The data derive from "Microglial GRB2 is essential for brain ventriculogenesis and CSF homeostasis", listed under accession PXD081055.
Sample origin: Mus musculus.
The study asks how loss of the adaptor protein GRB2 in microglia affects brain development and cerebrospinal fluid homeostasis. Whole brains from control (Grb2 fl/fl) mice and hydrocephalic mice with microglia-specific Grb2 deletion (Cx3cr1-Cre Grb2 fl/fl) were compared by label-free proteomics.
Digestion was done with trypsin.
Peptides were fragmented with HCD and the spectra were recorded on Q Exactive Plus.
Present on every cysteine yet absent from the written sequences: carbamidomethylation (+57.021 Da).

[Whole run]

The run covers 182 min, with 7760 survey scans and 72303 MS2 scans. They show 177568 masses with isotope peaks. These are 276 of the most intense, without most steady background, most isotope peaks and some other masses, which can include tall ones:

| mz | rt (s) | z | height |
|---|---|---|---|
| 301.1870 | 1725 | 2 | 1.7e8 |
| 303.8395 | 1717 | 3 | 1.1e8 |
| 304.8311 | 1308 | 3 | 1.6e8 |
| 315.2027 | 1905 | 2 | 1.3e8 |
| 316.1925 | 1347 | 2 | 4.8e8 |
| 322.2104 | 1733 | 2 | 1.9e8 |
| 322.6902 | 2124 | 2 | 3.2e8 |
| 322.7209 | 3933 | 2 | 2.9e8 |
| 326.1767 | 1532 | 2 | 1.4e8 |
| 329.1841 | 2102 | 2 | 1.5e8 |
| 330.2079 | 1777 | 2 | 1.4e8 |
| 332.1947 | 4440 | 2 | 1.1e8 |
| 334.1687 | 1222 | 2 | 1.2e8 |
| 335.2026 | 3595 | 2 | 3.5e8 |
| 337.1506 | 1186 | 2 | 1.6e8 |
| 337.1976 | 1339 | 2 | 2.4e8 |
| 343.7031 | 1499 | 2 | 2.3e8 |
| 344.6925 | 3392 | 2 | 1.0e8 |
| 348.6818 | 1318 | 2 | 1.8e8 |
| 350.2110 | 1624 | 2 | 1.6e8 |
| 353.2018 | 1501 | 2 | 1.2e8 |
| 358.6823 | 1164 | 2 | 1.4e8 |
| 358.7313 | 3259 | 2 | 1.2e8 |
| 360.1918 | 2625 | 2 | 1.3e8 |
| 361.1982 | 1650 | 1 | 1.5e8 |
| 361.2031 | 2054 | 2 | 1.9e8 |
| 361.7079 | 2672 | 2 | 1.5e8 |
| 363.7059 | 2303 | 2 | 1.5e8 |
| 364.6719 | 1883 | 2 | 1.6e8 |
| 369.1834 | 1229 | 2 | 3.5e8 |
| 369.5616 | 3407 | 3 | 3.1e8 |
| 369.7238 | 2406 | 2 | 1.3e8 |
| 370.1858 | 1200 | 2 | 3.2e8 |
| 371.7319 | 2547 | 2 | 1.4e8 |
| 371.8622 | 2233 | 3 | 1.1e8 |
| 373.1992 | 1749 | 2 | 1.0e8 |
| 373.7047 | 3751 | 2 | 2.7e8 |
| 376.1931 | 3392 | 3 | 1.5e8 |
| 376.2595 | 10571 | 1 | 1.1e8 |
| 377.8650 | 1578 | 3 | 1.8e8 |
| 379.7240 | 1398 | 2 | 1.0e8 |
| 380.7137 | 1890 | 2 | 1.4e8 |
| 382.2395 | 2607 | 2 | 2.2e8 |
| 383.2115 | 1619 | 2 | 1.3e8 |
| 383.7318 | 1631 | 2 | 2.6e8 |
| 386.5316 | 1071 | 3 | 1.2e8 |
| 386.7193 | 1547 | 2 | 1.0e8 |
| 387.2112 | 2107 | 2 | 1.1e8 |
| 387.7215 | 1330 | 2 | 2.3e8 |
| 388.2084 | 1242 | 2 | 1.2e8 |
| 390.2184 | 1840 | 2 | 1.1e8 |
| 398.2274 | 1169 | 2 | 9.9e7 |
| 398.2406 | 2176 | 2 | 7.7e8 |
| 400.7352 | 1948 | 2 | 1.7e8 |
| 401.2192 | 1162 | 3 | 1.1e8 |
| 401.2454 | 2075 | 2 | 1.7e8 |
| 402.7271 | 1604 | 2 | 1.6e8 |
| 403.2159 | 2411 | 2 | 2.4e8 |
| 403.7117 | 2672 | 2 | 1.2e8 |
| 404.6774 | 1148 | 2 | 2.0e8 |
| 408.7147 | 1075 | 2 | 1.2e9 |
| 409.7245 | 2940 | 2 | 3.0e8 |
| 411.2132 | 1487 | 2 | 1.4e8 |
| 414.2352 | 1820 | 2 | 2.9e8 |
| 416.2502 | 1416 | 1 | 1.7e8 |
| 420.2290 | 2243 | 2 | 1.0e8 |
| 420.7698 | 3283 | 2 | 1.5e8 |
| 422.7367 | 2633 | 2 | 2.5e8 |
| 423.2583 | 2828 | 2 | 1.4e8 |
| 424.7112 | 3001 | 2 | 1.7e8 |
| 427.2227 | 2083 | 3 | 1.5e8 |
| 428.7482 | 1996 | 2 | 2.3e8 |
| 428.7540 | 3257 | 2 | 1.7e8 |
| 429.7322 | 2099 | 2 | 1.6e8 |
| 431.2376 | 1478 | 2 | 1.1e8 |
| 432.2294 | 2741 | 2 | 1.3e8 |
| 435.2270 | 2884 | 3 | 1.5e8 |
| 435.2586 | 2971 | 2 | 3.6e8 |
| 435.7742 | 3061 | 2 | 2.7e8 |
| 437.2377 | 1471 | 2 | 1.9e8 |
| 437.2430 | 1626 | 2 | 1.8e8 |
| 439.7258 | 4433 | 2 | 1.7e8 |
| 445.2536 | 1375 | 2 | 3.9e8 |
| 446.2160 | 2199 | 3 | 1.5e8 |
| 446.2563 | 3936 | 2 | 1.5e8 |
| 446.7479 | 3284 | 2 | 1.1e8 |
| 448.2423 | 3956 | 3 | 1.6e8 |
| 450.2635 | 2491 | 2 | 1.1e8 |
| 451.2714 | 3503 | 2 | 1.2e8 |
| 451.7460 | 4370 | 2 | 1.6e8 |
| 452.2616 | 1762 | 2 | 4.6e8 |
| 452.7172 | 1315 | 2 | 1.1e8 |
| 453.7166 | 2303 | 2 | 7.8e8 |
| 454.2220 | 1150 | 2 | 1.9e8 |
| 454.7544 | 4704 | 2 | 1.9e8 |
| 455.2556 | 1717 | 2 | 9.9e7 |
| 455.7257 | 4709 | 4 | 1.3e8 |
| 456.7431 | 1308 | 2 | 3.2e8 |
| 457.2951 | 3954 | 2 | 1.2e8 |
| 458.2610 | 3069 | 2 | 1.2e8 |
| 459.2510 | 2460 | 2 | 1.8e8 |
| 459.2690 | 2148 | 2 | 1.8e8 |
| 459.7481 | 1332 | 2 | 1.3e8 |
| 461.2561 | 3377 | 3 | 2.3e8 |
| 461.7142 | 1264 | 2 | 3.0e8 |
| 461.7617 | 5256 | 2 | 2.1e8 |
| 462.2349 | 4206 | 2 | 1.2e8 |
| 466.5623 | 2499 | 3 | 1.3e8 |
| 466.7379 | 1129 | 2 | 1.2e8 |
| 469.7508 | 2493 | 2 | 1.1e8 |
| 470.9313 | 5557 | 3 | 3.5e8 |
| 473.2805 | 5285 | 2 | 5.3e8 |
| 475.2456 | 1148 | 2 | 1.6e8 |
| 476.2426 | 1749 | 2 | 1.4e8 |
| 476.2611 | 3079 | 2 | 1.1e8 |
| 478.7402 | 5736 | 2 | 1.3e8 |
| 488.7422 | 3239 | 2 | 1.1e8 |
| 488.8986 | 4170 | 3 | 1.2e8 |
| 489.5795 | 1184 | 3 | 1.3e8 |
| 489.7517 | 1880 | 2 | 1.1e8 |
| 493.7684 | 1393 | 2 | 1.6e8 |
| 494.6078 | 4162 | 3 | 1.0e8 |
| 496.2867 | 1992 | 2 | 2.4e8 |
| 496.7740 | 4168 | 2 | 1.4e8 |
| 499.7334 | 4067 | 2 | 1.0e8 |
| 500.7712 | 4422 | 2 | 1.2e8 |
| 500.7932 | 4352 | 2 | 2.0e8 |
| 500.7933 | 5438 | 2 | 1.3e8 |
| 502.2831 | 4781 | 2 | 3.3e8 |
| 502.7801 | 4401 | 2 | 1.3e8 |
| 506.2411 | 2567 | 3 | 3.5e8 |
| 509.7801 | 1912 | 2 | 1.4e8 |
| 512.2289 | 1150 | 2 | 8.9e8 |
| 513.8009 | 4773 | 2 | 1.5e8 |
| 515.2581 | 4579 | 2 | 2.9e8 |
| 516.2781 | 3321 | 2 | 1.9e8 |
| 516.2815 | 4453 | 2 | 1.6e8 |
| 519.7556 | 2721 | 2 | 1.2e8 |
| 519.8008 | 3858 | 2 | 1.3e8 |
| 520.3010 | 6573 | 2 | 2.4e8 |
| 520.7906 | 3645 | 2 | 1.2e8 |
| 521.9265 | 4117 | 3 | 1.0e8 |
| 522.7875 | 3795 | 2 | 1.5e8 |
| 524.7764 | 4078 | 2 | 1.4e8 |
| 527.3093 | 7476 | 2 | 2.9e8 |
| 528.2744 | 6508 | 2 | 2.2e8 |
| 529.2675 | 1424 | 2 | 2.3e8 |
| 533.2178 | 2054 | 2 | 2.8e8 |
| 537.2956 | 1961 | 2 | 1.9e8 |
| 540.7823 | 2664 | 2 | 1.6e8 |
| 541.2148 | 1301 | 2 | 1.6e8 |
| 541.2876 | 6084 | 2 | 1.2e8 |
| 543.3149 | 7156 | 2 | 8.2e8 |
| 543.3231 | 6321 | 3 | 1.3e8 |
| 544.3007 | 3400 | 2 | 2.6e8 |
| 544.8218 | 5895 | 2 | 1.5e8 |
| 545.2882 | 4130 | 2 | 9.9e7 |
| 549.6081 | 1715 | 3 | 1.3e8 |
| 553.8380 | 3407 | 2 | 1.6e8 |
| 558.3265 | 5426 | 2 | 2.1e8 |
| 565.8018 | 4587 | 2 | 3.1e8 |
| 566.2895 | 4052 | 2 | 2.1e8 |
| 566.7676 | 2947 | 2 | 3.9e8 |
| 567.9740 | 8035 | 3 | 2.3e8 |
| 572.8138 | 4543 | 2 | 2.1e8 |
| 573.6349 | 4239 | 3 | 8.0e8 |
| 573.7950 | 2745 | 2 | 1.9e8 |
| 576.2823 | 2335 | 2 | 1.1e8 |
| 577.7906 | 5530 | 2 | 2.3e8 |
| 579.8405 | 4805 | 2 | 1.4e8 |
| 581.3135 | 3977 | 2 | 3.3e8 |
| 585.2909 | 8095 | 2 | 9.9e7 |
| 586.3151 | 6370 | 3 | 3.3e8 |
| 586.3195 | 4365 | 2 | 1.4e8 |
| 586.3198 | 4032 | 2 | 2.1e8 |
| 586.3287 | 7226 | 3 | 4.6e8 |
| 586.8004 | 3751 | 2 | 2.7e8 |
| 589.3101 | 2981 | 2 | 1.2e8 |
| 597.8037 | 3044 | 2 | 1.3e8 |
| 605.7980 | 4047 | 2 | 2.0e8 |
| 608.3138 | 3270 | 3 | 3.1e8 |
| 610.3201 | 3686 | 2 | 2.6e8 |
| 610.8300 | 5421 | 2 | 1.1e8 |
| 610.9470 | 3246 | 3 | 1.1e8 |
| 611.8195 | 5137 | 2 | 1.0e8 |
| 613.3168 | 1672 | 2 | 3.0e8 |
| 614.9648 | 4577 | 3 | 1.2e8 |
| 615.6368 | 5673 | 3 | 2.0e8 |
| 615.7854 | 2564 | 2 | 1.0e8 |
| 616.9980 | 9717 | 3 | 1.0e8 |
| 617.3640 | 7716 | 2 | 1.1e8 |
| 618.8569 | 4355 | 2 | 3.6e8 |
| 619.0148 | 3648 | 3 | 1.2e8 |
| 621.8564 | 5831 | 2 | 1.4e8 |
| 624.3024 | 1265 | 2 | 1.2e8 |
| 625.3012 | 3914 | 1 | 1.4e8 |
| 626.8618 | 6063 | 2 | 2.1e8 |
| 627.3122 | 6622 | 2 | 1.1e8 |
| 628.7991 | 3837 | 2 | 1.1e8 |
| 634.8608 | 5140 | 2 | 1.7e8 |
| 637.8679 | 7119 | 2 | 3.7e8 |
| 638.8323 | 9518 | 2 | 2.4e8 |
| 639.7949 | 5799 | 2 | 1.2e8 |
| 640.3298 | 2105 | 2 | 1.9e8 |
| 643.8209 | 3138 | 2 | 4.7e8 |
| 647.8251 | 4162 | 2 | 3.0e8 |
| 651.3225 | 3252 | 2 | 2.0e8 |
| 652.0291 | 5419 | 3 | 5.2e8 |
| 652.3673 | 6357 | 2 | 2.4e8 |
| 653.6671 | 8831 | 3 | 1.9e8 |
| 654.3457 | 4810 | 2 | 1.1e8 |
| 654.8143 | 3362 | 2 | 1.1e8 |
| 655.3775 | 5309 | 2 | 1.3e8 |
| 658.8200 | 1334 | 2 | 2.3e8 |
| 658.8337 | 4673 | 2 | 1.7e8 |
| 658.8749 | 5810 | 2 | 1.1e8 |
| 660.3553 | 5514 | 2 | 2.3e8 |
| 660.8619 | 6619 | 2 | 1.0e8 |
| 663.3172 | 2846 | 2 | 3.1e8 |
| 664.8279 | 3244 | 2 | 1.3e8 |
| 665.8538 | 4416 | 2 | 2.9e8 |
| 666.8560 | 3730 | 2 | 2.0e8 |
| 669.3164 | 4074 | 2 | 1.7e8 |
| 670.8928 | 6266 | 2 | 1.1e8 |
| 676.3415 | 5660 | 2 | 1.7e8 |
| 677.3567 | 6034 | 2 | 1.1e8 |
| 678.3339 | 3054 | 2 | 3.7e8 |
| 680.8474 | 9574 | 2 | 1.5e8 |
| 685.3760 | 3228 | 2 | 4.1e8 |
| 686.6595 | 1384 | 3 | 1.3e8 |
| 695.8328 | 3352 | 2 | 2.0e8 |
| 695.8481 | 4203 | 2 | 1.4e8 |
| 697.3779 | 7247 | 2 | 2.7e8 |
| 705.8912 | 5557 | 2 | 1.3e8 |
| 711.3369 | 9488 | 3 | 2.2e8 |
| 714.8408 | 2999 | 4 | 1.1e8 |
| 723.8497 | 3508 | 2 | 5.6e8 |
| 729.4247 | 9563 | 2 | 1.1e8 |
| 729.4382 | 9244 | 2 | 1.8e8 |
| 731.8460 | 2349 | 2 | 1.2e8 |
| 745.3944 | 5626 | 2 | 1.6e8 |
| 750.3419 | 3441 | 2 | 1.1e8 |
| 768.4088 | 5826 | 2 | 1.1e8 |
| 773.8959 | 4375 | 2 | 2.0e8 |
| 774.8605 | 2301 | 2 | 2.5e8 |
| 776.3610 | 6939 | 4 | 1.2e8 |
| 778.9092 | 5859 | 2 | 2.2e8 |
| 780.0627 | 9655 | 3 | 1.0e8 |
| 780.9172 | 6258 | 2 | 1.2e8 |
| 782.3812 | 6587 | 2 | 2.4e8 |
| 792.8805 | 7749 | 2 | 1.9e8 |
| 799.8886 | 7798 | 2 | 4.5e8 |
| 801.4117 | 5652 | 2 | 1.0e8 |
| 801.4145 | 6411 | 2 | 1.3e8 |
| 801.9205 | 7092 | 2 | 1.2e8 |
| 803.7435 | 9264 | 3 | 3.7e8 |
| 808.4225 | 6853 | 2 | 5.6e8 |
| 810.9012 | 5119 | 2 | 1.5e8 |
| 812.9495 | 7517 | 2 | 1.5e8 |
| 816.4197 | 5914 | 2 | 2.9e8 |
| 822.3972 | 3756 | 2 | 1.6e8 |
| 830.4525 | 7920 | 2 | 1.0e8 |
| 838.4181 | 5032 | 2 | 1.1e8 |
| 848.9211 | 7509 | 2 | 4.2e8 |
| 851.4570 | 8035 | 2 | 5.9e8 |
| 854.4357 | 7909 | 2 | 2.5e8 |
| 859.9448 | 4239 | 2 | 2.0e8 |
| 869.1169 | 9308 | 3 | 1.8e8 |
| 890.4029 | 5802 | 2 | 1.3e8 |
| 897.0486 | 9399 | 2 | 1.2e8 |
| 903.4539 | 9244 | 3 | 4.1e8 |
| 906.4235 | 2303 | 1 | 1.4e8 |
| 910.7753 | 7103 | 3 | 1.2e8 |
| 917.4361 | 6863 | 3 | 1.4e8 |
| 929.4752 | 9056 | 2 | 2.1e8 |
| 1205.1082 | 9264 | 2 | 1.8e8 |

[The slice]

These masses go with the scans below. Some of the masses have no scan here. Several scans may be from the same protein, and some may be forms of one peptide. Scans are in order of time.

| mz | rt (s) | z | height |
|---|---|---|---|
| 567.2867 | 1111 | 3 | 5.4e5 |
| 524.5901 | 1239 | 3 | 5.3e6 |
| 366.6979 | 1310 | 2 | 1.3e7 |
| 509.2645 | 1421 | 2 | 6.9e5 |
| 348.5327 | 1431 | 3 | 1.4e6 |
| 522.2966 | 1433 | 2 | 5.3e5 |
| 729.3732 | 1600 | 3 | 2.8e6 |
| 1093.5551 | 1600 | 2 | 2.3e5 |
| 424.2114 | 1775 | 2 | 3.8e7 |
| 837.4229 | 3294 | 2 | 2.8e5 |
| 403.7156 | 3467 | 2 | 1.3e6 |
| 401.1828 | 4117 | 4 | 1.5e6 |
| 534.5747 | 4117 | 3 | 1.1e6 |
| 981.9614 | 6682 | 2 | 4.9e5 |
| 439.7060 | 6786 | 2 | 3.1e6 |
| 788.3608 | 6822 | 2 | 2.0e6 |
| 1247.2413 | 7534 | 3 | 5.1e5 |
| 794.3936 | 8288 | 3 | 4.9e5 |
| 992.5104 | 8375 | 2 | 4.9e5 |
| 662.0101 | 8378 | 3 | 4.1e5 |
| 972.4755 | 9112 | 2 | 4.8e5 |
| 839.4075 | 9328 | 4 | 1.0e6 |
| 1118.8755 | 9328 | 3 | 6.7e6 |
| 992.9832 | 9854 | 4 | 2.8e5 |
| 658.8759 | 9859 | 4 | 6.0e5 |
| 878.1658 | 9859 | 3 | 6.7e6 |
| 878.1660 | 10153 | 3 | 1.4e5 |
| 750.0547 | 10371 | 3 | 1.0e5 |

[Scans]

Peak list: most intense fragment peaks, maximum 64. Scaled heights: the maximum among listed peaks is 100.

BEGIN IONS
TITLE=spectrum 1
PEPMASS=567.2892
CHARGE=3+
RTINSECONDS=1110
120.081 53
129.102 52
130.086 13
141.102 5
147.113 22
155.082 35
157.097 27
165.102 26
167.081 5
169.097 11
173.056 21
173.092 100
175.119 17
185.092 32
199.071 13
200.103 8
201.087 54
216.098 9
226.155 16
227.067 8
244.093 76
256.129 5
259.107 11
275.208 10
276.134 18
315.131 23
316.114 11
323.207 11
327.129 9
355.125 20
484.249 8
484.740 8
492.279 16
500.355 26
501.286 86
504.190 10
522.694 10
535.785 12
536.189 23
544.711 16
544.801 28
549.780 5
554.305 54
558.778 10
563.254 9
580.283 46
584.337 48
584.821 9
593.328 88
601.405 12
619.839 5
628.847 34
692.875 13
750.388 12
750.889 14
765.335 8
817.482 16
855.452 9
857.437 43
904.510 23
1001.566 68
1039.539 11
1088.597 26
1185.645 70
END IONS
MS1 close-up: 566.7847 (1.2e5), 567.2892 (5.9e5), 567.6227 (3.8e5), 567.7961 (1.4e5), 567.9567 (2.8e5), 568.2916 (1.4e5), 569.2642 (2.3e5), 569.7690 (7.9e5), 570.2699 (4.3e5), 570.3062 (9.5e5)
Proposed peptide: AEDGAAPSPSSETPKKK 99%
Fragment matches:
129.102,y1-H2O
130.086,y1-NH3
141.102,internal AP-CO
147.113,y1
157.097,internal PS-CO
167.081,internal PS-H2O
169.097,internal AP
173.056,internal DG
173.092,a2
185.092,internal PS
200.103,internal GAA
201.087,b2
226.155,internal PK
244.093,internal DGA
256.129,internal APS
275.208,y2
315.131,internal DGAA
316.114,b3
355.125,b4-H2O
492.279,y9-H2O^2
500.355,y4
501.286,y9^2
544.801,y10^2
584.821,y11-NH3^2
593.328,y11^2
601.405,y5
619.839,y12-H2O^2
628.847,y12^2
692.875,y14^2
750.388,y15^2
750.889,y15^2+i
817.482,y7
904.510,y8
1001.566,y9
1088.597,y10
1185.645,y11

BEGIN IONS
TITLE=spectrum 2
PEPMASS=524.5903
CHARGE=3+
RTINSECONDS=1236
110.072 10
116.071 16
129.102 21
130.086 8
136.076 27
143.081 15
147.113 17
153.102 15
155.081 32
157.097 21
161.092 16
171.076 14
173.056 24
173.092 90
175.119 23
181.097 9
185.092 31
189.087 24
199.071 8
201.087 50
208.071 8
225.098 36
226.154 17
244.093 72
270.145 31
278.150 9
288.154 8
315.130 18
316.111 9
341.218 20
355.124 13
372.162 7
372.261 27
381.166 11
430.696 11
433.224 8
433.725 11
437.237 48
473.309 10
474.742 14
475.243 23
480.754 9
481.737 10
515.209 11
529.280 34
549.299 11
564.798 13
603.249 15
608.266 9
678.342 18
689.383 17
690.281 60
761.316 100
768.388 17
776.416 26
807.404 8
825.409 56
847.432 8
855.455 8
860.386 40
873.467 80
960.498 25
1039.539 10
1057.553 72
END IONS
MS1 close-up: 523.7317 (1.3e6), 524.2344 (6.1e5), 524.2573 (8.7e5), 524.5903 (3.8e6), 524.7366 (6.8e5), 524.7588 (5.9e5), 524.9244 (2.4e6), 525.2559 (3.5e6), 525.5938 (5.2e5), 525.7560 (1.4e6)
Relative to scan 1, this peptide measures about 128.10 Da lighter. The peaks in common include scan 1's b2, b3 and y1. Shifted by that mass: scan 1's y4 to 372.261 (y3 here), y5 to 473.309 (y4 here), y7 to 689.383 (y6 here), y8 to 776.416 (y7 here), y9 to 873.467 (y8 here).
Proposed peptide: AEDGAAPSPSSETPKK 99%
Fragment matches:
129.102,y1-H2O
130.086,y1-NH3
147.113,y1
173.092,a2
201.087,b2
244.093,internal DGA
315.130,internal DGAA
316.111,b3
355.124,b4-H2O
372.261,y3
437.237,y8^2
473.309,y4
480.754,y9^2
515.209,b6
529.280,y10^2
564.798,y11^2
689.383,y6
776.416,y7
855.455,y8-H2O
873.467,y8
960.498,y9
1039.539,y10-H2O
1057.553,y10
Probably co-isolated: STVASCMHR (2+), giving y1 175.119, b2 189.087, b3 288.154, y4 603.249, y5 690.281, y6 761.316, y7 860.386

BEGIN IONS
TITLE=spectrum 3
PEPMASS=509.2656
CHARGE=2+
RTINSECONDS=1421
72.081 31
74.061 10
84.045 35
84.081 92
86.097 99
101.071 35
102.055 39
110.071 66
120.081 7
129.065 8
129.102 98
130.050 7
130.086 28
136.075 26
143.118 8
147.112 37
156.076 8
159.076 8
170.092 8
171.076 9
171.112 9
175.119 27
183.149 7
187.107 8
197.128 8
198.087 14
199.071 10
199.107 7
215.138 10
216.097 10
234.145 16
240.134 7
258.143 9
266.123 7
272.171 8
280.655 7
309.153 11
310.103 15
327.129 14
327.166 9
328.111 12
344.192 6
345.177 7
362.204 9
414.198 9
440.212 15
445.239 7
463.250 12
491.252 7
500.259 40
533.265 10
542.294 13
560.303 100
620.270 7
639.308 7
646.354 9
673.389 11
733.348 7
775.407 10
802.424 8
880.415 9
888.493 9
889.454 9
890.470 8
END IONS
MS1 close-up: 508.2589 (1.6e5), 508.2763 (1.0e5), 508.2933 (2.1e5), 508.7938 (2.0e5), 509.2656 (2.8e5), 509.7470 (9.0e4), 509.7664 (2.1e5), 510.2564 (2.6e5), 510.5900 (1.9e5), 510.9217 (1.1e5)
Proposed peptide: QSELPTQSK 99%
Fragment matches:
74.061,immonium T
84.045,immonium E-H2O
84.081,immonium K-NH3
86.097,immonium L/I
101.071,a1
102.055,immonium E
129.102,y1-H2O
130.086,y1-NH3
147.112,y1
171.112,internal PT-CO
198.087,b2-H2O
199.071,b2-NH3
199.107,internal PT
216.097,b2
234.145,y2
280.655,y5^2
309.153,internal PTQ-H2O
327.129,b3-H2O
327.166,internal PTQ
328.111,b3-NH3
344.192,y3-H2O
345.177,y3-NH3
362.204,y3
414.198,internal PTQS
440.212,b4-H2O
445.239,y8^2
463.250,y4
500.259,parent-H2O^2
542.294,y5-H2O
560.303,y5
673.389,y6
802.424,y7
889.454,y8

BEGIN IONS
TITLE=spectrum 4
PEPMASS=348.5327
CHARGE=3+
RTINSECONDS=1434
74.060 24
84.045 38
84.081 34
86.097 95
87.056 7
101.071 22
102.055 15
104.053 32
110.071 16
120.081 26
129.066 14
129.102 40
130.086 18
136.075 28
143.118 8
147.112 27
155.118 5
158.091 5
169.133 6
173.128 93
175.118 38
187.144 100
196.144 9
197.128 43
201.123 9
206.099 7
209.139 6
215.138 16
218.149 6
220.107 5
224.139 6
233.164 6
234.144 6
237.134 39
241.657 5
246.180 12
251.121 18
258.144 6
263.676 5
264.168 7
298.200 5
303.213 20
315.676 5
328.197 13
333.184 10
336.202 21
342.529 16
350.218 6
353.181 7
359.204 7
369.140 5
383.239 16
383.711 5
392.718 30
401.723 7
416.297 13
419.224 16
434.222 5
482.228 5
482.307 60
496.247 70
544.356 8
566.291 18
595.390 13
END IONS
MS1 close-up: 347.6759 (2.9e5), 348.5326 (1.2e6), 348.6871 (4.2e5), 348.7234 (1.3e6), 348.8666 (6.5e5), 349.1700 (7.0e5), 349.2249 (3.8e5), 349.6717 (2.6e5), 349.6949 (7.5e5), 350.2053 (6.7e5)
Proposed peptide: QIEEQIKR 99%
Fragment matches:
84.045,immonium E-H2O
84.081,immonium K-NH3
86.097,immonium L/I
101.071,a1
102.055,immonium E
158.091,y1-NH3
175.118,y1
224.139,b2-H2O
264.168,y4-NH3^2
303.213,y2
328.197,y5-H2O^2
342.529,parent-H2O^3
353.181,b3-H2O
392.718,y6-H2O^2
401.723,y6^2
416.297,y3
482.228,b4-H2O
544.356,y4

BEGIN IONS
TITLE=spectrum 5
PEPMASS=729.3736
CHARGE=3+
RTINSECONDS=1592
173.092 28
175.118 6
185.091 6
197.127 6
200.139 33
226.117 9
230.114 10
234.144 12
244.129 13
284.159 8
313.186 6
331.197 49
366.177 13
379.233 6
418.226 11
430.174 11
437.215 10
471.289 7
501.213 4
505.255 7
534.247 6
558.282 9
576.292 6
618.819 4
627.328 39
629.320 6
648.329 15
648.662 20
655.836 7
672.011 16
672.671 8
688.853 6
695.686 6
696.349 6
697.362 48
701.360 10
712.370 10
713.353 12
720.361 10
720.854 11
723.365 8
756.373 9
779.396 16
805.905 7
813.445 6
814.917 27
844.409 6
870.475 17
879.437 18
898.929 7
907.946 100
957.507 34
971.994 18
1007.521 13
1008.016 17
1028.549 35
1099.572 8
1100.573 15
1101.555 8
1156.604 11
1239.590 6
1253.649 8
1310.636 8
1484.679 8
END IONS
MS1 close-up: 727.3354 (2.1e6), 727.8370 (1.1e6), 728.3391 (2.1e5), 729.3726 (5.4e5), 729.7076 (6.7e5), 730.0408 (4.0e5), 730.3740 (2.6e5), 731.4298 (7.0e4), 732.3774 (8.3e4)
Proposed peptide: TAAKGEATAERPGEAAVASSPSK 99%
Fragment matches:
173.092,b2
185.091,internal SP
200.139,internal AK
226.117,b3-H2O
234.144,y2
244.129,b3
313.186,y3-H2O
331.197,y3
418.226,y4
505.255,y5
558.282,b6
576.292,y6
629.320,b7
648.329,y20^3
648.662,y20^3+i
672.011,y21^3
695.686,y22^3
712.370,b8-H2O
713.353,b8-NH3
720.361,y15-NH3^2
720.854,b15^2
723.365,parent-H2O^3
756.373,b16^2
779.396,y16^2
805.905,b17^2
814.917,y17^2
879.437,y18^2
898.929,y19-H2O^2
907.946,y19^2
971.994,y20^2
1007.521,y21^2
1008.016,y21^2+i
1100.573,y12

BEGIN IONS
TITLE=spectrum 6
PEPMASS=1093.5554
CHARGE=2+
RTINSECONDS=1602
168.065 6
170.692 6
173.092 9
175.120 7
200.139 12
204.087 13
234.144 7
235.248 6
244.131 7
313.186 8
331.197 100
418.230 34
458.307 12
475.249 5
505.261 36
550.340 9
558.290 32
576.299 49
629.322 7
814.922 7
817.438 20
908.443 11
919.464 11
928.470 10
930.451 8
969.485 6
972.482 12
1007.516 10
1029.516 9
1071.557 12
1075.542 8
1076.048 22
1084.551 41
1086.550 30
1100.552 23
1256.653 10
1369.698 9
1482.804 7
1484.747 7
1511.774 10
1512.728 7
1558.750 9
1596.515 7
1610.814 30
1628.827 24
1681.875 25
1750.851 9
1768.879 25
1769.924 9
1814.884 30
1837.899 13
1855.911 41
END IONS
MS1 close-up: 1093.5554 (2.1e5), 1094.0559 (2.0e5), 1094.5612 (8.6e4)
Same neutral mass as scan 5, in a different charge state and at about the same time. Shared peaks include that scan's y2, y3, y4, y5, y6, y12, y17^2 and y21^2.
Proposed peptide: TAAKGEATAERPGEAAVASSPSK 99%
Fragment matches:
173.092,b2
200.139,internal AK
234.144,y2
244.131,b3
313.186,y3-H2O
331.197,y3
418.230,y4
505.261,y5
558.290,b6
576.299,y6
629.322,b7
814.922,y17^2
817.438,y9
919.464,b20-H2O^2
928.470,b20^2
930.451,b10
1007.516,y21^2
1084.551,parent-H2O^2
1086.550,b11
1100.552,y12
1256.653,y13
1610.814,b17
1628.827,y17
1681.875,b18
1750.851,b19-H2O
1768.879,b19
1814.884,y19
1837.899,b20-H2O
1855.911,b20

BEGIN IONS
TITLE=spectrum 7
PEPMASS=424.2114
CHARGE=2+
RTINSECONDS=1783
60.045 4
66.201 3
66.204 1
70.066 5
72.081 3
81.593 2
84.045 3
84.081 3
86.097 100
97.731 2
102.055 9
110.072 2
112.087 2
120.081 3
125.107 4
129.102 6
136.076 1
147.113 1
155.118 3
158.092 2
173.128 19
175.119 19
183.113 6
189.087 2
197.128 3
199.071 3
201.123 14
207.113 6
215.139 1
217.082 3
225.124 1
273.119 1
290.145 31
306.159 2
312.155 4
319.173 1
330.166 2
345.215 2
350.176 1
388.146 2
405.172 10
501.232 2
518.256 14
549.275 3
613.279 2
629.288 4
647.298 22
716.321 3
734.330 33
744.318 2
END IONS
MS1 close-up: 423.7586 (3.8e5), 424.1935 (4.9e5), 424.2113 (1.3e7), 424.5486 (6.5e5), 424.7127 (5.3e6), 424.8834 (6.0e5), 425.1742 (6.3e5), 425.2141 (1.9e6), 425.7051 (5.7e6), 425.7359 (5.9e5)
Proposed peptide: LSELDDR 95%
Fragment matches:
60.045,immonium S
84.045,immonium E-H2O
86.097,immonium L/I
102.055,immonium E
112.087,immonium R-NH3
158.092,y1-NH3
173.128,a2
175.119,y1
183.113,b2-H2O
189.087,internal SE-CO
199.071,internal SE-H2O
201.123,b2
217.082,internal SE
273.119,y2-NH3
290.145,y2
312.155,b3-H2O
330.166,b3
388.146,y3-NH3
405.172,y3
501.232,y4-NH3
518.256,y4
629.288,y5-H2O
647.298,y5
716.321,y6-H2O
734.330,y6

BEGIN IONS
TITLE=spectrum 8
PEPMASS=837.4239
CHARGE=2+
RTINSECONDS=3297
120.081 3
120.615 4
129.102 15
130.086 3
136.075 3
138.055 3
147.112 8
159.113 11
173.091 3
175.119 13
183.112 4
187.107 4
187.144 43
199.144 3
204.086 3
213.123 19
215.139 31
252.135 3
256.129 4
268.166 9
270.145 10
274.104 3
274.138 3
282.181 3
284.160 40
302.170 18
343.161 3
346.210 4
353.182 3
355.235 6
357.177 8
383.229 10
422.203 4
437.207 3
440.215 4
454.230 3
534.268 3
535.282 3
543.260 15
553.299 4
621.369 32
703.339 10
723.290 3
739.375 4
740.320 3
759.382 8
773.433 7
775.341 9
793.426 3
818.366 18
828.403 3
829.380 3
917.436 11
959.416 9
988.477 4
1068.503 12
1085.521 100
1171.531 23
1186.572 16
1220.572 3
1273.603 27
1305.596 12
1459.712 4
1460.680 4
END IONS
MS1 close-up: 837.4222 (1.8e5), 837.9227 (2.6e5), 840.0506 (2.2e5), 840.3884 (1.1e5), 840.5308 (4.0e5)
Proposed peptide: TLSVSTPAVDNNEAQK 99%
Fragment matches:
129.102,y1-H2O
130.086,y1-NH3
147.112,y1
159.113,internal SV-CO
187.107,internal SV
187.144,a2
215.139,b2
252.135,internal TPA-H2O
256.129,internal SVS-H2O
268.166,internal PAV
270.145,internal TPA
274.138,internal SVS
284.160,b3-H2O
302.170,b3
346.210,y3
357.177,internal STPA
383.229,b4-H2O
534.268,y10-H2O^2
543.260,y10^2
703.339,y6
818.366,y7
828.403,parent-H2O^2
917.436,y8
988.477,y9
1085.521,y10
1186.572,y11
1273.603,y12
1459.712,y14

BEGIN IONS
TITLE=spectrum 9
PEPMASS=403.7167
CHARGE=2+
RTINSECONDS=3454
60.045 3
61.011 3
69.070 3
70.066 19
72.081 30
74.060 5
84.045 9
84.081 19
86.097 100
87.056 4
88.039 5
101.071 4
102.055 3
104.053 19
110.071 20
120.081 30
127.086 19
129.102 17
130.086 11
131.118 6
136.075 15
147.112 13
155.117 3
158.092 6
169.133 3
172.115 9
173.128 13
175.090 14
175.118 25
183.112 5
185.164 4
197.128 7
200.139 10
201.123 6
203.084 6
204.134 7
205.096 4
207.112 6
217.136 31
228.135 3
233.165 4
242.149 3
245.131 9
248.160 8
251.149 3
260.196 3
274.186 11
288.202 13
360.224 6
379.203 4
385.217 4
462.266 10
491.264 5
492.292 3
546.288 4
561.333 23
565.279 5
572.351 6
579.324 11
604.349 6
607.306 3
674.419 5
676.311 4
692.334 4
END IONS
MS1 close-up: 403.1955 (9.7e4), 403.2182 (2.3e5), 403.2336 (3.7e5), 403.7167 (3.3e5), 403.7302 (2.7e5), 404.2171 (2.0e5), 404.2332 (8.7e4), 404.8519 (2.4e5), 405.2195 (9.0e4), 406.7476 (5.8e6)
Proposed peptide: AMLMGVGK 99%
Fragment matches:
72.081,immonium V
84.081,immonium K-NH3
86.097,immonium L/I
104.053,immonium M
129.102,y1-H2O
130.086,y1-NH3
147.112,y1
175.090,a2
203.084,b2
204.134,y2
360.224,y4
491.264,y5
604.349,y6

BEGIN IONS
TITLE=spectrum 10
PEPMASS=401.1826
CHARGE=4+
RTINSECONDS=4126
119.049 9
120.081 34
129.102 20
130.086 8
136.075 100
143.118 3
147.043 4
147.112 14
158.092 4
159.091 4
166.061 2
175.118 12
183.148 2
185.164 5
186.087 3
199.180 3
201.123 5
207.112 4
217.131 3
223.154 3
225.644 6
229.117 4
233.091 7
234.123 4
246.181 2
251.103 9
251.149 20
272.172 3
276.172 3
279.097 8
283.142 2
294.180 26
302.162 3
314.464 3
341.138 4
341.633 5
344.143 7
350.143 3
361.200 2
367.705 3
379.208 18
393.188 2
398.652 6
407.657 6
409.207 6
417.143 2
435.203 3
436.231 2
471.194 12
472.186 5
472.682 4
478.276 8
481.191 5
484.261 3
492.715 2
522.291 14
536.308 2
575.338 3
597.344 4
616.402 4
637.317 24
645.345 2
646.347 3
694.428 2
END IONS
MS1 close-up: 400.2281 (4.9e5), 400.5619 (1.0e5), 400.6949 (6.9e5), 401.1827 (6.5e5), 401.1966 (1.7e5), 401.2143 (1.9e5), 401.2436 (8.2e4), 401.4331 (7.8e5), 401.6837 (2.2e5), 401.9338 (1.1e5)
Proposed peptide: LHQVYFDAPSCVK plus a calcium ion in place of two protons (+37.947 Da), site not determined 90%
Fragment matches:
120.081,immonium F
129.102,y1-H2O
130.086,y1-NH3
136.075,immonium Y
147.112,y1
223.154,a2
246.181,y2
251.149,b2
361.200,b3-H2O
379.208,b3
398.652,y7-H2O^2
407.657,y7^2
471.194,b7^2
472.186,y8-H2O^2
472.682,y8-NH3^2
478.276,b4
481.191,y8^2

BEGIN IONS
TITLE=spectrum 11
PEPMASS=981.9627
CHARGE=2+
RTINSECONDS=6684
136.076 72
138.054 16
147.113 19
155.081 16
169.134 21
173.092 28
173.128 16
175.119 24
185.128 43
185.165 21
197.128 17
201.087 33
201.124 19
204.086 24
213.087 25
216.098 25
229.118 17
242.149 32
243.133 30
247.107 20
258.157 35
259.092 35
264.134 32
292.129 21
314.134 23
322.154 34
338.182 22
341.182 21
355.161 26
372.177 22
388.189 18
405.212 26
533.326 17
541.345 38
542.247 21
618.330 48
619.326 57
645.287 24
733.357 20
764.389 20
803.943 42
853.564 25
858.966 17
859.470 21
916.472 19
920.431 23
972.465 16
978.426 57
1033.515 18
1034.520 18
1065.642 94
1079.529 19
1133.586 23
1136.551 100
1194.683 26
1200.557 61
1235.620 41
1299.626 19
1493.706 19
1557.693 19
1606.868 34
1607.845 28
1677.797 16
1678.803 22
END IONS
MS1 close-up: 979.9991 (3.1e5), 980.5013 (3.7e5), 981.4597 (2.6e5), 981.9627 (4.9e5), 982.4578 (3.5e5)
Proposed peptide: QYLEEVGYTDTILDM[+15.9949]R with an M+1 precursor 80%
Fragment matches:
136.076,immonium Y
175.119,y1
258.157,y2-CH4SO
264.134,a2
292.129,b2
322.154,y2
372.177,internal LEE
388.189,b3-NH3
405.212,b3
645.287,b5-H2O
764.389,y6
916.472,y8-CH4SO
972.465,parent-H2O^2
1079.529,y9-CH4SO
1136.551,y10-CH4SO
1200.557,y10
1235.620,y11-CH4SO
1299.626,y11
1493.706,y13-CH4SO
1557.693,y13

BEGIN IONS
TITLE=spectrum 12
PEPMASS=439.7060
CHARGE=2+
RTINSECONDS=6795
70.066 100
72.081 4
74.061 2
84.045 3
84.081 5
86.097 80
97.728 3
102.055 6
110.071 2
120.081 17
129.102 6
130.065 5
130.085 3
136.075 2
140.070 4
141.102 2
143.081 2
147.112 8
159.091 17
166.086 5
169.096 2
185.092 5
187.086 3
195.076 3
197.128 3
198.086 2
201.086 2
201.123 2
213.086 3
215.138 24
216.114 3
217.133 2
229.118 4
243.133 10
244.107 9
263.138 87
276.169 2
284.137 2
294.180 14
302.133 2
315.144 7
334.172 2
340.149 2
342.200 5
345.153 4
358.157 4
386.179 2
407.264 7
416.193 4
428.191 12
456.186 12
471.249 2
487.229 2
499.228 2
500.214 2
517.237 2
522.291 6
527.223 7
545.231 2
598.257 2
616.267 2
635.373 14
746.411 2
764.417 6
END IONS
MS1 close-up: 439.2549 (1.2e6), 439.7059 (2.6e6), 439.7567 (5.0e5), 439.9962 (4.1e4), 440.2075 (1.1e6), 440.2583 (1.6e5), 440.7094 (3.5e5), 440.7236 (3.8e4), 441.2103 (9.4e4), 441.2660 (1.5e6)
Proposed peptide: unassigned

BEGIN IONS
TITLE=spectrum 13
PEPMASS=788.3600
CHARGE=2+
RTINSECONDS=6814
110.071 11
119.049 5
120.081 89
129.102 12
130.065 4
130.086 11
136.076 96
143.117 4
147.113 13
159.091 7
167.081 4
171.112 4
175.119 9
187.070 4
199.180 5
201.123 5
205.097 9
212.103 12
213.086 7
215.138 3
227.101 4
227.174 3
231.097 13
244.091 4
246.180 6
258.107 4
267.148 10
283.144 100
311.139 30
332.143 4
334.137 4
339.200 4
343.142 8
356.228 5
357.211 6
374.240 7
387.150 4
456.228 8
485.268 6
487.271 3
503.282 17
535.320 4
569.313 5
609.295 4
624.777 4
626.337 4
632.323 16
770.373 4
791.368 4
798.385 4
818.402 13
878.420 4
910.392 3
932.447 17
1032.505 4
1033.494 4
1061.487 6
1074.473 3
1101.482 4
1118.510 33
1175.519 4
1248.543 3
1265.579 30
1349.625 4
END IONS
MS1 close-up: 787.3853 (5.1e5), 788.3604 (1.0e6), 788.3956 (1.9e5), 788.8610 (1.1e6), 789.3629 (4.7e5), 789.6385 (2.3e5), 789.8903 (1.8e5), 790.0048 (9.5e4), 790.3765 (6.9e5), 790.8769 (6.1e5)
Proposed peptide: YFFGENWEEQVK 99%
Fragment matches:
120.081,immonium F
129.102,y1-H2O
130.086,y1-NH3
136.076,immonium Y
147.113,y1
159.091,immonium W
187.070,internal GE
205.097,internal FG
244.091,internal EN
246.180,y2
258.107,internal EQ
283.144,a2
311.139,b2
334.137,internal FGE
356.228,y3-H2O
357.211,y3-NH3
374.240,y3
387.150,internal EEQ
485.268,y4-H2O
503.282,y4
624.777,y10-NH3^2
632.323,y5
818.402,y6
932.447,y7
1061.487,y8
1101.482,y9-NH3
1118.510,y9
1248.543,y10-NH3
1265.579,y10

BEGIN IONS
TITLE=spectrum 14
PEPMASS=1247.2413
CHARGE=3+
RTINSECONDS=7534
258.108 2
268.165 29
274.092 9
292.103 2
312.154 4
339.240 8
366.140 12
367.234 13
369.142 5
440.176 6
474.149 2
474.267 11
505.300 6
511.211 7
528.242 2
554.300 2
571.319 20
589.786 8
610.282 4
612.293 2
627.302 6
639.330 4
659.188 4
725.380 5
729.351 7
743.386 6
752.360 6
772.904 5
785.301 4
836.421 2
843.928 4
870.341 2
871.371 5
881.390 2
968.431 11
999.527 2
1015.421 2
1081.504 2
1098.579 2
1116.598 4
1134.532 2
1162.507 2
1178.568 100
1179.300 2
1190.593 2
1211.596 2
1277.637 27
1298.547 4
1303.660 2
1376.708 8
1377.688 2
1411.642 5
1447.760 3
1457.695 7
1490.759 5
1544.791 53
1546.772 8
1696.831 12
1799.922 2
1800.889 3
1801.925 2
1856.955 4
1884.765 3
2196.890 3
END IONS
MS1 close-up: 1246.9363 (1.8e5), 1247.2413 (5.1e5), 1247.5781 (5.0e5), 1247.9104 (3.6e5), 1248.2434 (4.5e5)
Proposed peptide: QEQAAVEDSGPGEINEDDPDVPAVVPLSEYDAVER 99%
Fragment matches:
258.108,b2
268.165,internal VPA
312.154,internal PDV
367.234,internal VPAV
369.142,b3-NH3
440.176,b4-NH3
474.149,internal NEDD
474.267,y4
511.211,b5-NH3
528.242,b5
589.786,y10^2
610.282,b6-NH3
627.302,b6
639.330,y11^2
752.360,y6
772.904,y14^2
871.371,b8
881.390,y7
968.431,y8
1015.421,b10
1081.504,y9
1178.568,y10
1277.637,y11
1298.547,b13
1376.708,y12
1411.642,b14
1447.760,y13
1544.791,y14
1884.765,b18

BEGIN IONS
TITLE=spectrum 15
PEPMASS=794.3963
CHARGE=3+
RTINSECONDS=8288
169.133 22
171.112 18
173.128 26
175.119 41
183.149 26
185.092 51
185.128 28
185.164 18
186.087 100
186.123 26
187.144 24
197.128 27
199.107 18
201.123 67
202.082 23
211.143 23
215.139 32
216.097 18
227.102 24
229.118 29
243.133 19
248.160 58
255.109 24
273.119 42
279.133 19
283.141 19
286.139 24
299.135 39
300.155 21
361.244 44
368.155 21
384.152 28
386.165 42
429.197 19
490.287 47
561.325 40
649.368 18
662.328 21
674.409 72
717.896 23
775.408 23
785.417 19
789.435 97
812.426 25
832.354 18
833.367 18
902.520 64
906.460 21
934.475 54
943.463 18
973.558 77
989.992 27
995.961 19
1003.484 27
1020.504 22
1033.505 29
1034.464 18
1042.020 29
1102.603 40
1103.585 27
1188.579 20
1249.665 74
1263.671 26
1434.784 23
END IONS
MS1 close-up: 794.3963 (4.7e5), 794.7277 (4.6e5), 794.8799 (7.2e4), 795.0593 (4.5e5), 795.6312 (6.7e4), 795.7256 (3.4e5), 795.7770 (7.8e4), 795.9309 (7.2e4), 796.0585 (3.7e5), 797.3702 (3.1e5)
Proposed peptide: [+42.0106]-AANSQGNFDGKFEALDLAELTK 99%
Fragment matches:
185.092,b2
185.128,internal AL
186.087,internal AN
186.123,internal GK
187.144,internal LT-CO
197.128,internal LT-H2O
201.123,internal LD-CO
202.082,internal NS
215.139,internal LT
216.097,internal SQ
229.118,internal LD
243.133,internal EL
248.160,y2
255.109,internal ANS-H2O
273.119,internal ANS
299.135,b3
300.155,internal ALD
361.244,y3
368.155,b4-H2O
386.165,b4
429.197,internal EALD
490.287,y4
561.325,y5
674.409,y6
717.896,y13^2
775.408,y14^2
789.435,y7
832.354,b8
902.520,y8
934.475,y17^2
973.558,y9
989.992,y18-NH3^2
1033.505,y19-NH3^2
1042.020,y19^2
1102.603,y10
1249.665,y11
1434.784,y13

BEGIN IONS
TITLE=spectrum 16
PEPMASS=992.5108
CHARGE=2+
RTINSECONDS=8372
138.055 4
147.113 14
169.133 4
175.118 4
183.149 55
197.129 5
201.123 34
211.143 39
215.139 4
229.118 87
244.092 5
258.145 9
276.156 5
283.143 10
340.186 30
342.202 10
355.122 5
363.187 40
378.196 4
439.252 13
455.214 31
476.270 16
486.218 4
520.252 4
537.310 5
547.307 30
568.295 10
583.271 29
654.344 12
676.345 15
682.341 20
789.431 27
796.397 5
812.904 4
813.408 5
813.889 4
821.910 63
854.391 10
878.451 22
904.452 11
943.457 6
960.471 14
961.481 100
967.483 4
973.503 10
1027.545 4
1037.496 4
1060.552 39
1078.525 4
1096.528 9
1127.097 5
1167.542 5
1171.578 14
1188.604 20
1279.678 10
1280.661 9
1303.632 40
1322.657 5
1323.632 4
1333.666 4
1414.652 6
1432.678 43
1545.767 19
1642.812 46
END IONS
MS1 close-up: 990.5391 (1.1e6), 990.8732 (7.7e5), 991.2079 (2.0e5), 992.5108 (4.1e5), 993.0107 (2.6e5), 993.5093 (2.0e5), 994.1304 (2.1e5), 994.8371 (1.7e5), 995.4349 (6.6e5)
Proposed peptide: VELPLEDQVGDLEALSEK 99%
Fragment matches:
147.113,y1
183.149,internal LP-CO
201.123,a2
211.143,internal LP
229.118,b2
244.092,internal DQ
258.145,y2-H2O
276.156,y2
340.186,internal ELP
342.202,b3
363.187,y3
439.252,b4
455.214,internal PLED
476.270,y4
486.218,internal LEDQ
547.307,y5
583.271,internal PLEDQ
676.345,y6
682.341,internal PLEDQV
789.431,y7
812.904,y15-H2O^2
813.408,y15-H2O^2+i
821.910,y15^2
878.451,y16^2
904.452,y8
961.481,y9
1060.552,y10
1171.578,y11-NH3
1188.604,y11
1303.632,y12
1414.652,y13-H2O
1432.678,y13
1545.767,y14
1642.812,y15

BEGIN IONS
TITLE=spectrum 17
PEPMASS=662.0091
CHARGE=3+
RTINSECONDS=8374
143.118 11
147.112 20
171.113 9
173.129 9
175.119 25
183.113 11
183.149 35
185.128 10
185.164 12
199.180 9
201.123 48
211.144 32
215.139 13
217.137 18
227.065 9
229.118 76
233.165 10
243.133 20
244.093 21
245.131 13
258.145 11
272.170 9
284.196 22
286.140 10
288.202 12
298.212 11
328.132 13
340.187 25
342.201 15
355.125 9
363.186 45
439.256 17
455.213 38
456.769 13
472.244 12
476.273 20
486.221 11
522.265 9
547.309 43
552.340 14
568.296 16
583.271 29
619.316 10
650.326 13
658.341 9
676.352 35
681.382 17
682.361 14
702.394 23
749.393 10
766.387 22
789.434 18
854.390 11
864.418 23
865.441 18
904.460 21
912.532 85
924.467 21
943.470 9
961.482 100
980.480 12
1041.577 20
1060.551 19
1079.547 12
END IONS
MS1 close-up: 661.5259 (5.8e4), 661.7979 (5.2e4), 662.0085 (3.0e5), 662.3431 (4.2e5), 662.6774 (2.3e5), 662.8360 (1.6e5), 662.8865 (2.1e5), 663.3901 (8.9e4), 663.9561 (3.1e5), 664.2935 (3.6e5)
The same neutral mass as scan 16, at another charge and at about the same time. The peaks in common include scan 16's y3, y4, y5, y6, y7, y8, y9 and y10.
Proposed peptide: VELPLEDQVGDLEALSEK 99%
Fragment matches:
147.112,y1
183.149,internal LP-CO
185.128,internal AL
201.123,a2
211.144,internal LP
215.139,internal EL-CO
229.118,b2
243.133,internal EL
244.093,internal DQ
258.145,y2-H2O
286.140,internal GDL
340.187,internal ELP
342.201,b3
363.186,y3
439.256,b4
455.213,internal PLED
472.244,y9-H2O^2
476.273,y4
486.221,internal LEDQ
522.265,y10-NH3^2
547.309,y5
552.340,b5
583.271,internal PLEDQ
658.341,y6-H2O
676.352,y6
681.382,b6
789.434,y7
904.460,y8
924.467,b8
943.470,y9-H2O
961.482,y9
1060.551,y10
Probably co-isolated: GLIEPISMIVPR (2+), giving b2 171.113, y1 175.119, y2 272.170, b3 284.196, y6 702.394, y8 912.532, y9 1041.577

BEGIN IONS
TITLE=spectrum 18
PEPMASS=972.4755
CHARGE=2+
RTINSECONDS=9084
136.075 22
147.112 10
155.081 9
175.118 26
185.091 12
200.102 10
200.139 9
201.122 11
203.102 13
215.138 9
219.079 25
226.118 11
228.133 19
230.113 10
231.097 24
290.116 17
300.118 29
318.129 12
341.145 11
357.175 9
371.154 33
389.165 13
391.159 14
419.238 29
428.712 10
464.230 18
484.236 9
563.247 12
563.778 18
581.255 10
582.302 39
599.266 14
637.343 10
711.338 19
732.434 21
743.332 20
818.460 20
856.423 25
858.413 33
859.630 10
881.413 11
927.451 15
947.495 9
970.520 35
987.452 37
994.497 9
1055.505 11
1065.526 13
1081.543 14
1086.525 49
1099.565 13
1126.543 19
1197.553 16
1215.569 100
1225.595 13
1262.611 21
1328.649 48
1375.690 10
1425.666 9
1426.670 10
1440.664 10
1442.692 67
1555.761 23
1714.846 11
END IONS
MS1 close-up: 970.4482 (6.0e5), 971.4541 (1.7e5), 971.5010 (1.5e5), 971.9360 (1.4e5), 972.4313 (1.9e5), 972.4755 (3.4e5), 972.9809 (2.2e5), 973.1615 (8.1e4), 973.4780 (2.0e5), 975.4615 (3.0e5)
Proposed peptide: TESALNIEVEFEYPFR 99%
Fragment matches:
136.075,immonium Y
175.118,y1
200.139,internal LN-CO
203.102,a2
228.133,internal LN
231.097,b2
300.118,b3-H2O
318.129,b3
357.175,internal NIE
371.154,b4-H2O
389.165,b4
419.238,y3
484.236,b5-H2O
582.302,y4
599.266,b6-NH3
711.338,y5
858.413,b8
987.452,y7
1086.525,b10
1197.553,y9-H2O
1215.569,y9
1328.649,y10
1425.666,y11-NH3
1426.670,y11-NH3+i
1442.692,y11
1555.761,y12

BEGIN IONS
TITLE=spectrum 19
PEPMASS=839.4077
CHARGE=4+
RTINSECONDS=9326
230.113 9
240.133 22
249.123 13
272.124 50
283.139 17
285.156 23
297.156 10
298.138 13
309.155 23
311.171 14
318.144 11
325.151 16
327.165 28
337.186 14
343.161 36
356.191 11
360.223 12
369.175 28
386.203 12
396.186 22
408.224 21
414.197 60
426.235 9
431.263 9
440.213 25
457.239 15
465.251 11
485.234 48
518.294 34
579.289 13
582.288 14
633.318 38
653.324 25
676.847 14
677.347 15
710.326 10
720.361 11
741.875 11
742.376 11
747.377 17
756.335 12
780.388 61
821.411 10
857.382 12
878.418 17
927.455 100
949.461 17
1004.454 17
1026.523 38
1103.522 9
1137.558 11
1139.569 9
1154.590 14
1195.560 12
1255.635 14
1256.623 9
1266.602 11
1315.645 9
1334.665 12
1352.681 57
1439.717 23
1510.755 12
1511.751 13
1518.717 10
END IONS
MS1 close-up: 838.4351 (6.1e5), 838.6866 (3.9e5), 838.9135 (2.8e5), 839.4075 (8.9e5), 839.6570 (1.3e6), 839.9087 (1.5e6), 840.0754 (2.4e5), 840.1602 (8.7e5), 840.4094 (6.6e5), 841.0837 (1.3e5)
Proposed peptide: AEAAAAPAPAAGPGQMSFTFASPTQVFFDSANVK 99%
Fragment matches:
230.113,internal TQ
240.133,internal AAP
249.123,internal FT
272.124,b3
283.139,internal PGQ
285.156,internal ANV
297.156,internal PAAG
309.155,internal PTQ-H2O
311.171,internal AAAP
325.151,b4-H2O
327.165,internal PTQ
337.186,internal APAP
343.161,b4
360.223,y3
386.203,a5
396.186,b5-H2O
408.224,internal PAPAA
414.197,b5
426.235,internal PTQV
431.263,y4
457.239,a6
485.234,b6
518.294,y5
582.288,b7
633.318,y6
653.324,b8
676.847,y12^2
677.347,y12^2+i
720.361,y13^2
780.388,y7
821.411,b10
927.455,y8
949.461,b12
1026.523,y9
1137.558,y10-NH3
1154.590,y10
1255.635,y11
1334.665,y12-H2O
1352.681,y12
1439.717,y13
1510.755,y14
1511.751,y14+i

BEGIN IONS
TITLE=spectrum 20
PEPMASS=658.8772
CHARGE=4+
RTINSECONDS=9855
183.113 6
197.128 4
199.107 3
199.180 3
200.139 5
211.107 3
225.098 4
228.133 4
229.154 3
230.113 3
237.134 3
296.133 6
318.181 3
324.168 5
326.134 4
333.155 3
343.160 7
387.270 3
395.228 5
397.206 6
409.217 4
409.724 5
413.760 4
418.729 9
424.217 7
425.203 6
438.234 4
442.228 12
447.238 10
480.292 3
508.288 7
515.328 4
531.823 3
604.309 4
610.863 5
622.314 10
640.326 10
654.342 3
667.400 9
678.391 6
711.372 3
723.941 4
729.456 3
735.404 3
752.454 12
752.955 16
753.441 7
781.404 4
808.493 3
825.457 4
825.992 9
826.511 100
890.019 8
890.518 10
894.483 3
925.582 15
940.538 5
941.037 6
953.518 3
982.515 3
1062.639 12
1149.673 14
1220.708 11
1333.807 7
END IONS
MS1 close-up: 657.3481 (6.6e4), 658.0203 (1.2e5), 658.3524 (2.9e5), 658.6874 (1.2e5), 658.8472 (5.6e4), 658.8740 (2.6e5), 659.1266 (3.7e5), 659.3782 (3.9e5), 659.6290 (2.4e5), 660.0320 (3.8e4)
Proposed peptide: QVDVPTLTGAFGILASHVPTLQVLR 99%
Fragment matches:
197.128,internal VP
199.107,internal PT
200.139,a2
211.107,b2-NH3
225.098,internal SH
228.133,b2
230.113,internal TGA
237.134,internal HV
296.133,internal ASH
318.181,internal FGI
324.168,internal SHV
326.134,b3-NH3
333.155,internal GAFG
343.160,b3
387.270,y3
409.217,internal LASH
413.760,y7^2
424.217,b4-H2O
425.203,b4-NH3
442.228,b4
515.328,y4
531.823,y9^2
610.863,y11^2
622.314,b6-H2O
640.326,b6
667.400,y12^2
723.941,y13^2
729.456,y6
735.404,b7-H2O
752.454,y14^2
752.955,y14^2+i
825.992,y15^2
826.511,y7
890.019,y17^2
890.518,y17^2+i
925.582,y8
940.538,y18^2
941.037,y18^2+i
982.515,b10
1062.639,y9
1149.673,y10
1220.708,y11

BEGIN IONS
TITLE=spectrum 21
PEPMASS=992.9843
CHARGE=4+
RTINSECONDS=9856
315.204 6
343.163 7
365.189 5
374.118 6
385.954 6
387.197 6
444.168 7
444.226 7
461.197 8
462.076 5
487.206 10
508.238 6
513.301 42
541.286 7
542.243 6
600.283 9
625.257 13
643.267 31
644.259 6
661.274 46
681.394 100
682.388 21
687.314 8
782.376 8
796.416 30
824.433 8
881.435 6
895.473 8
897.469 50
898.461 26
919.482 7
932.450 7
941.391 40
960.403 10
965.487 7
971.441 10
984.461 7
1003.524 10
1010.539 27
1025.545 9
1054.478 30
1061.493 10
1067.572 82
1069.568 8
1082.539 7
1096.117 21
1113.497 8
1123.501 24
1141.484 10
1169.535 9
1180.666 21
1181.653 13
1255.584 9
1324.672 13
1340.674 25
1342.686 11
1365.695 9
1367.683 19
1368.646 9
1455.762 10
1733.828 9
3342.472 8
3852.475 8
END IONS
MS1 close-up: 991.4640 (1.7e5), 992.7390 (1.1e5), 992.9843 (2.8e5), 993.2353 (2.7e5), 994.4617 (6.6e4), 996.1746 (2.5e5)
Proposed peptide: SSSQAEAPPGSDSTNNALSLLDEELLCLGLTDPAPTAPK with an M+2 precursor 75% or SSSQAEAPPGSDSTNN[+0.9840]ALSLLDEELLCLGLTDPAPTAPK with an M+1 precursor 5% or SSSQAEAPPGSDSTN[+0.9840]NALSLLDEELLCLGLTDPAPTAPK with an M+1 precursor 5%
Fragment matches (first sequence):
315.204,y3
374.118,internal DEE
444.168,b5-NH3
444.226,internal LCLG
461.197,b5
513.301,y5
643.267,b7-H2O
644.259,b7-NH3
661.274,b7
681.394,y7
796.416,y8
897.469,y9
1010.539,y10
1067.572,y11
1180.666,y12
1324.672,y25-NH3^2
1340.674,y13

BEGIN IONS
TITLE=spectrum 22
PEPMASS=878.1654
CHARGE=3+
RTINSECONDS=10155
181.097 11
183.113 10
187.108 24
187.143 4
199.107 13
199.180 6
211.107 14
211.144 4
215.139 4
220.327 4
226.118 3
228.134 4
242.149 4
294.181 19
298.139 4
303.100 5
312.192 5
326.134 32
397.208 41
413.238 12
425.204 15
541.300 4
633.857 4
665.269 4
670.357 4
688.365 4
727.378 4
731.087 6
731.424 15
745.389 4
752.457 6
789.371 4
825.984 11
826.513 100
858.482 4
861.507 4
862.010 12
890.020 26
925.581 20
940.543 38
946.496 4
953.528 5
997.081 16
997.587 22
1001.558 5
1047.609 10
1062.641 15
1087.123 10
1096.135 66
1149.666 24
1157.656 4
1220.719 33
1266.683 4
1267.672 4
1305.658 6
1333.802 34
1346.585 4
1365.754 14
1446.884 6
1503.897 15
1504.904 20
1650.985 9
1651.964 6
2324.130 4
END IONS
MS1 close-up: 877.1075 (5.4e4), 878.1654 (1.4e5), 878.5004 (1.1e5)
Same neutral mass as scan 20, at another charge, but 5 min later. Recurring here: scan 20's y8, y9, y10, y11, y14^2, y15^2, y17^2 and y18^2.
Proposed peptide: QVDVPTLTGAFGILASHVPTLQVLR 99%
Fragment matches:
181.097,internal PT-H2O
187.143,internal TL-CO
199.107,internal PT
211.107,b2-NH3
215.139,internal TL
228.134,b2
242.149,internal LQ
294.181,internal PTL-H2O
312.192,internal PTL
326.134,b3-NH3
413.238,internal PTLT
425.204,b4-NH3
541.300,internal PTLTGA
752.457,y14^2
825.984,y15^2
826.513,y7
861.507,y16^2
890.020,y17^2
925.581,y8
940.543,y18^2
997.081,y19^2
997.587,y19^2+i
1047.609,y20^2
1062.641,y9
1087.123,y21-H2O^2
1096.135,y21^2
1149.666,y10
1220.719,y11
1333.802,y12
1446.884,y13
1503.897,y14
1504.904,y14+i
1650.985,y15

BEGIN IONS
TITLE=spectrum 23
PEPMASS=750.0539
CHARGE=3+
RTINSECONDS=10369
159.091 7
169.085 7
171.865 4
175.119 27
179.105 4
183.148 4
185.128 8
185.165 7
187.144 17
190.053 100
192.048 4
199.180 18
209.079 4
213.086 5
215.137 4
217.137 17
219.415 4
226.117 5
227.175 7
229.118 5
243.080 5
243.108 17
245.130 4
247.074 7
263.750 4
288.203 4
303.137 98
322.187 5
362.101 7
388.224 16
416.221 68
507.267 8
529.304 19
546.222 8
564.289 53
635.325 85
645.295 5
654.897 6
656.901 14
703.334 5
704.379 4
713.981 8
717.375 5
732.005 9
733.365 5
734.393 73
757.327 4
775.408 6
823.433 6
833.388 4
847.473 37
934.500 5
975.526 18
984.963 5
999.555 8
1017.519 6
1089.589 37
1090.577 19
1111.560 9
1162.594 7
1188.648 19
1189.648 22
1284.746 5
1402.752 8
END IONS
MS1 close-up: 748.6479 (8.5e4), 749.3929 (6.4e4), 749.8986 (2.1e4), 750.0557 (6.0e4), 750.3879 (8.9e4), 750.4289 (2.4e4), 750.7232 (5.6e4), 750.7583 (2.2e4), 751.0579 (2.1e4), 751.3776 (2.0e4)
Proposed peptide: [+42.0106]-M[+15.9949]LLLADMDVVNQLVAGGQFR 99%
Fragment matches:
175.119,y1
185.128,internal LA
190.053,b1
199.180,internal LL-CO
227.175,internal LL
243.108,internal NQ
247.074,internal DM
303.137,b2
322.187,y2
362.101,internal DMD
388.224,a3
416.221,b3
507.267,y4
529.304,b4
564.289,y5
635.325,y6
734.393,y7
847.473,y8
975.526,y9
1089.589,y10
1188.648,y11
1189.648,y11+i
1402.752,y13

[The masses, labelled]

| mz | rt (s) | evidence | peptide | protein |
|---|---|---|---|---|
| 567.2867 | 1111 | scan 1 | AEDGAAPSPSSETPKKK | Marcks |
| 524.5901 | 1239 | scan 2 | AEDGAAPSPSSETPKK | Marcks |
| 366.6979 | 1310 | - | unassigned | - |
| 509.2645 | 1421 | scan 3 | QSELPTQSK | Cnot11 |
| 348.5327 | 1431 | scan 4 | QIEEQIKR | Strn4 |
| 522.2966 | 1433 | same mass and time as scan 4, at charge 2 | QIEEQIKR | Strn4 |
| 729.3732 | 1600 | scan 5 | TAAKGEATAERPGEAAVASSPSK | Marcks |
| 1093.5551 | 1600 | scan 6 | TAAKGEATAERPGEAAVASSPSK | Marcks |
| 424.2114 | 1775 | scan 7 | LSELDDR | Vamp2 (or a close relative) |
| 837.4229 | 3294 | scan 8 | TLSVSTPAVDNNEAQK | Rbm26 |
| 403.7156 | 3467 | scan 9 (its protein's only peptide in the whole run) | AMLMGVGK | Dgkg (rests on one peptide) |
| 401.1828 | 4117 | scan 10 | LHQVYFDAPSCVK with a calcium ion in place of two protons (+37.947 Da); the site is not settled | Syp |
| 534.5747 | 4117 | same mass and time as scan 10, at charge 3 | LHQVYFDAPSCVK + a calcium ion in place of two protons (+37.947 Da) (site open) | Syp |
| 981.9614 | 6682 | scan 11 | QYLEEVGYTDTILDM[+15.9949]R with an M+1 precursor (uncertain) | Strn4, if the peptide is right |
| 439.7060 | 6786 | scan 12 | unassigned | - |
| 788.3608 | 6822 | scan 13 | YFFGENWEEQVK | Hmox2 |
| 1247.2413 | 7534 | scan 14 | QEQAAVEDSGPGEINEDDPDVPAVVPLSEYDAVER | Akap12 |
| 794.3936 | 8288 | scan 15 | [+42.0106]-AANSQGNFDGKFEALDLAELTK | Fundc2 |
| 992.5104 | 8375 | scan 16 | VELPLEDQVGDLEALSEK | Akap12 |
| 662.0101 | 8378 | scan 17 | VELPLEDQVGDLEALSEK | Akap12 |
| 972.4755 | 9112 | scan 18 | TESALNIEVEFEYPFR | Syp |
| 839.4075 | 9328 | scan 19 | AEAAAAPAPAAGPGQMSFTFASPTQVFFDSANVK | Atp5f1d |
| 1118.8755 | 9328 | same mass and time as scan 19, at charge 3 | AEAAAAPAPAAGPGQMSFTFASPTQVFFDSANVK | Atp5f1d |
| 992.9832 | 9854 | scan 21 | SSSQAEAPPGSDSTNNALSLLDEELLCLGLTDPAPTAPK with an M+2 precursor (uncertain) | Gga3 |
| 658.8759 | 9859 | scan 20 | QVDVPTLTGAFGILASHVPTLQVLR | Atp5f1d |
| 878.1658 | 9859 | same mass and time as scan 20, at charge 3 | QVDVPTLTGAFGILASHVPTLQVLR | Atp5f1d |
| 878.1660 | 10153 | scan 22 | QVDVPTLTGAFGILASHVPTLQVLR | Atp5f1d |
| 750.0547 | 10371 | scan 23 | [+42.0106]-M[+15.9949]LLLADMDVVNQLVAGGQFR | Syp |

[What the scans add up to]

- Scans 1, 2, 5 and 6: 3 peptides of Myristoylated alanine-rich C-kinase substrate (Marcks, P26645). These scans cover residues 8-30 and 131-147 of its 309 residues.
- Scans 10, 18 and 23: 3 peptides of Synaptophysin (Syp, Q62277). These scans cover residues 1-20 and 61-89 of its 314 residues.
- Scans 14, 16 and 17: 2 peptides of A-kinase anchor protein 12 (Akap12, Q9WTQ5). These scans cover residues 356-373 and 803-837 of its 1684 residues.
- Scans 19, 20 and 22: 2 peptides of ATP synthase F(1) complex subunit delta, mitochondrial (Atp5f1d, Q9D3D9). These scans cover residues 23-81 of its 168 residues.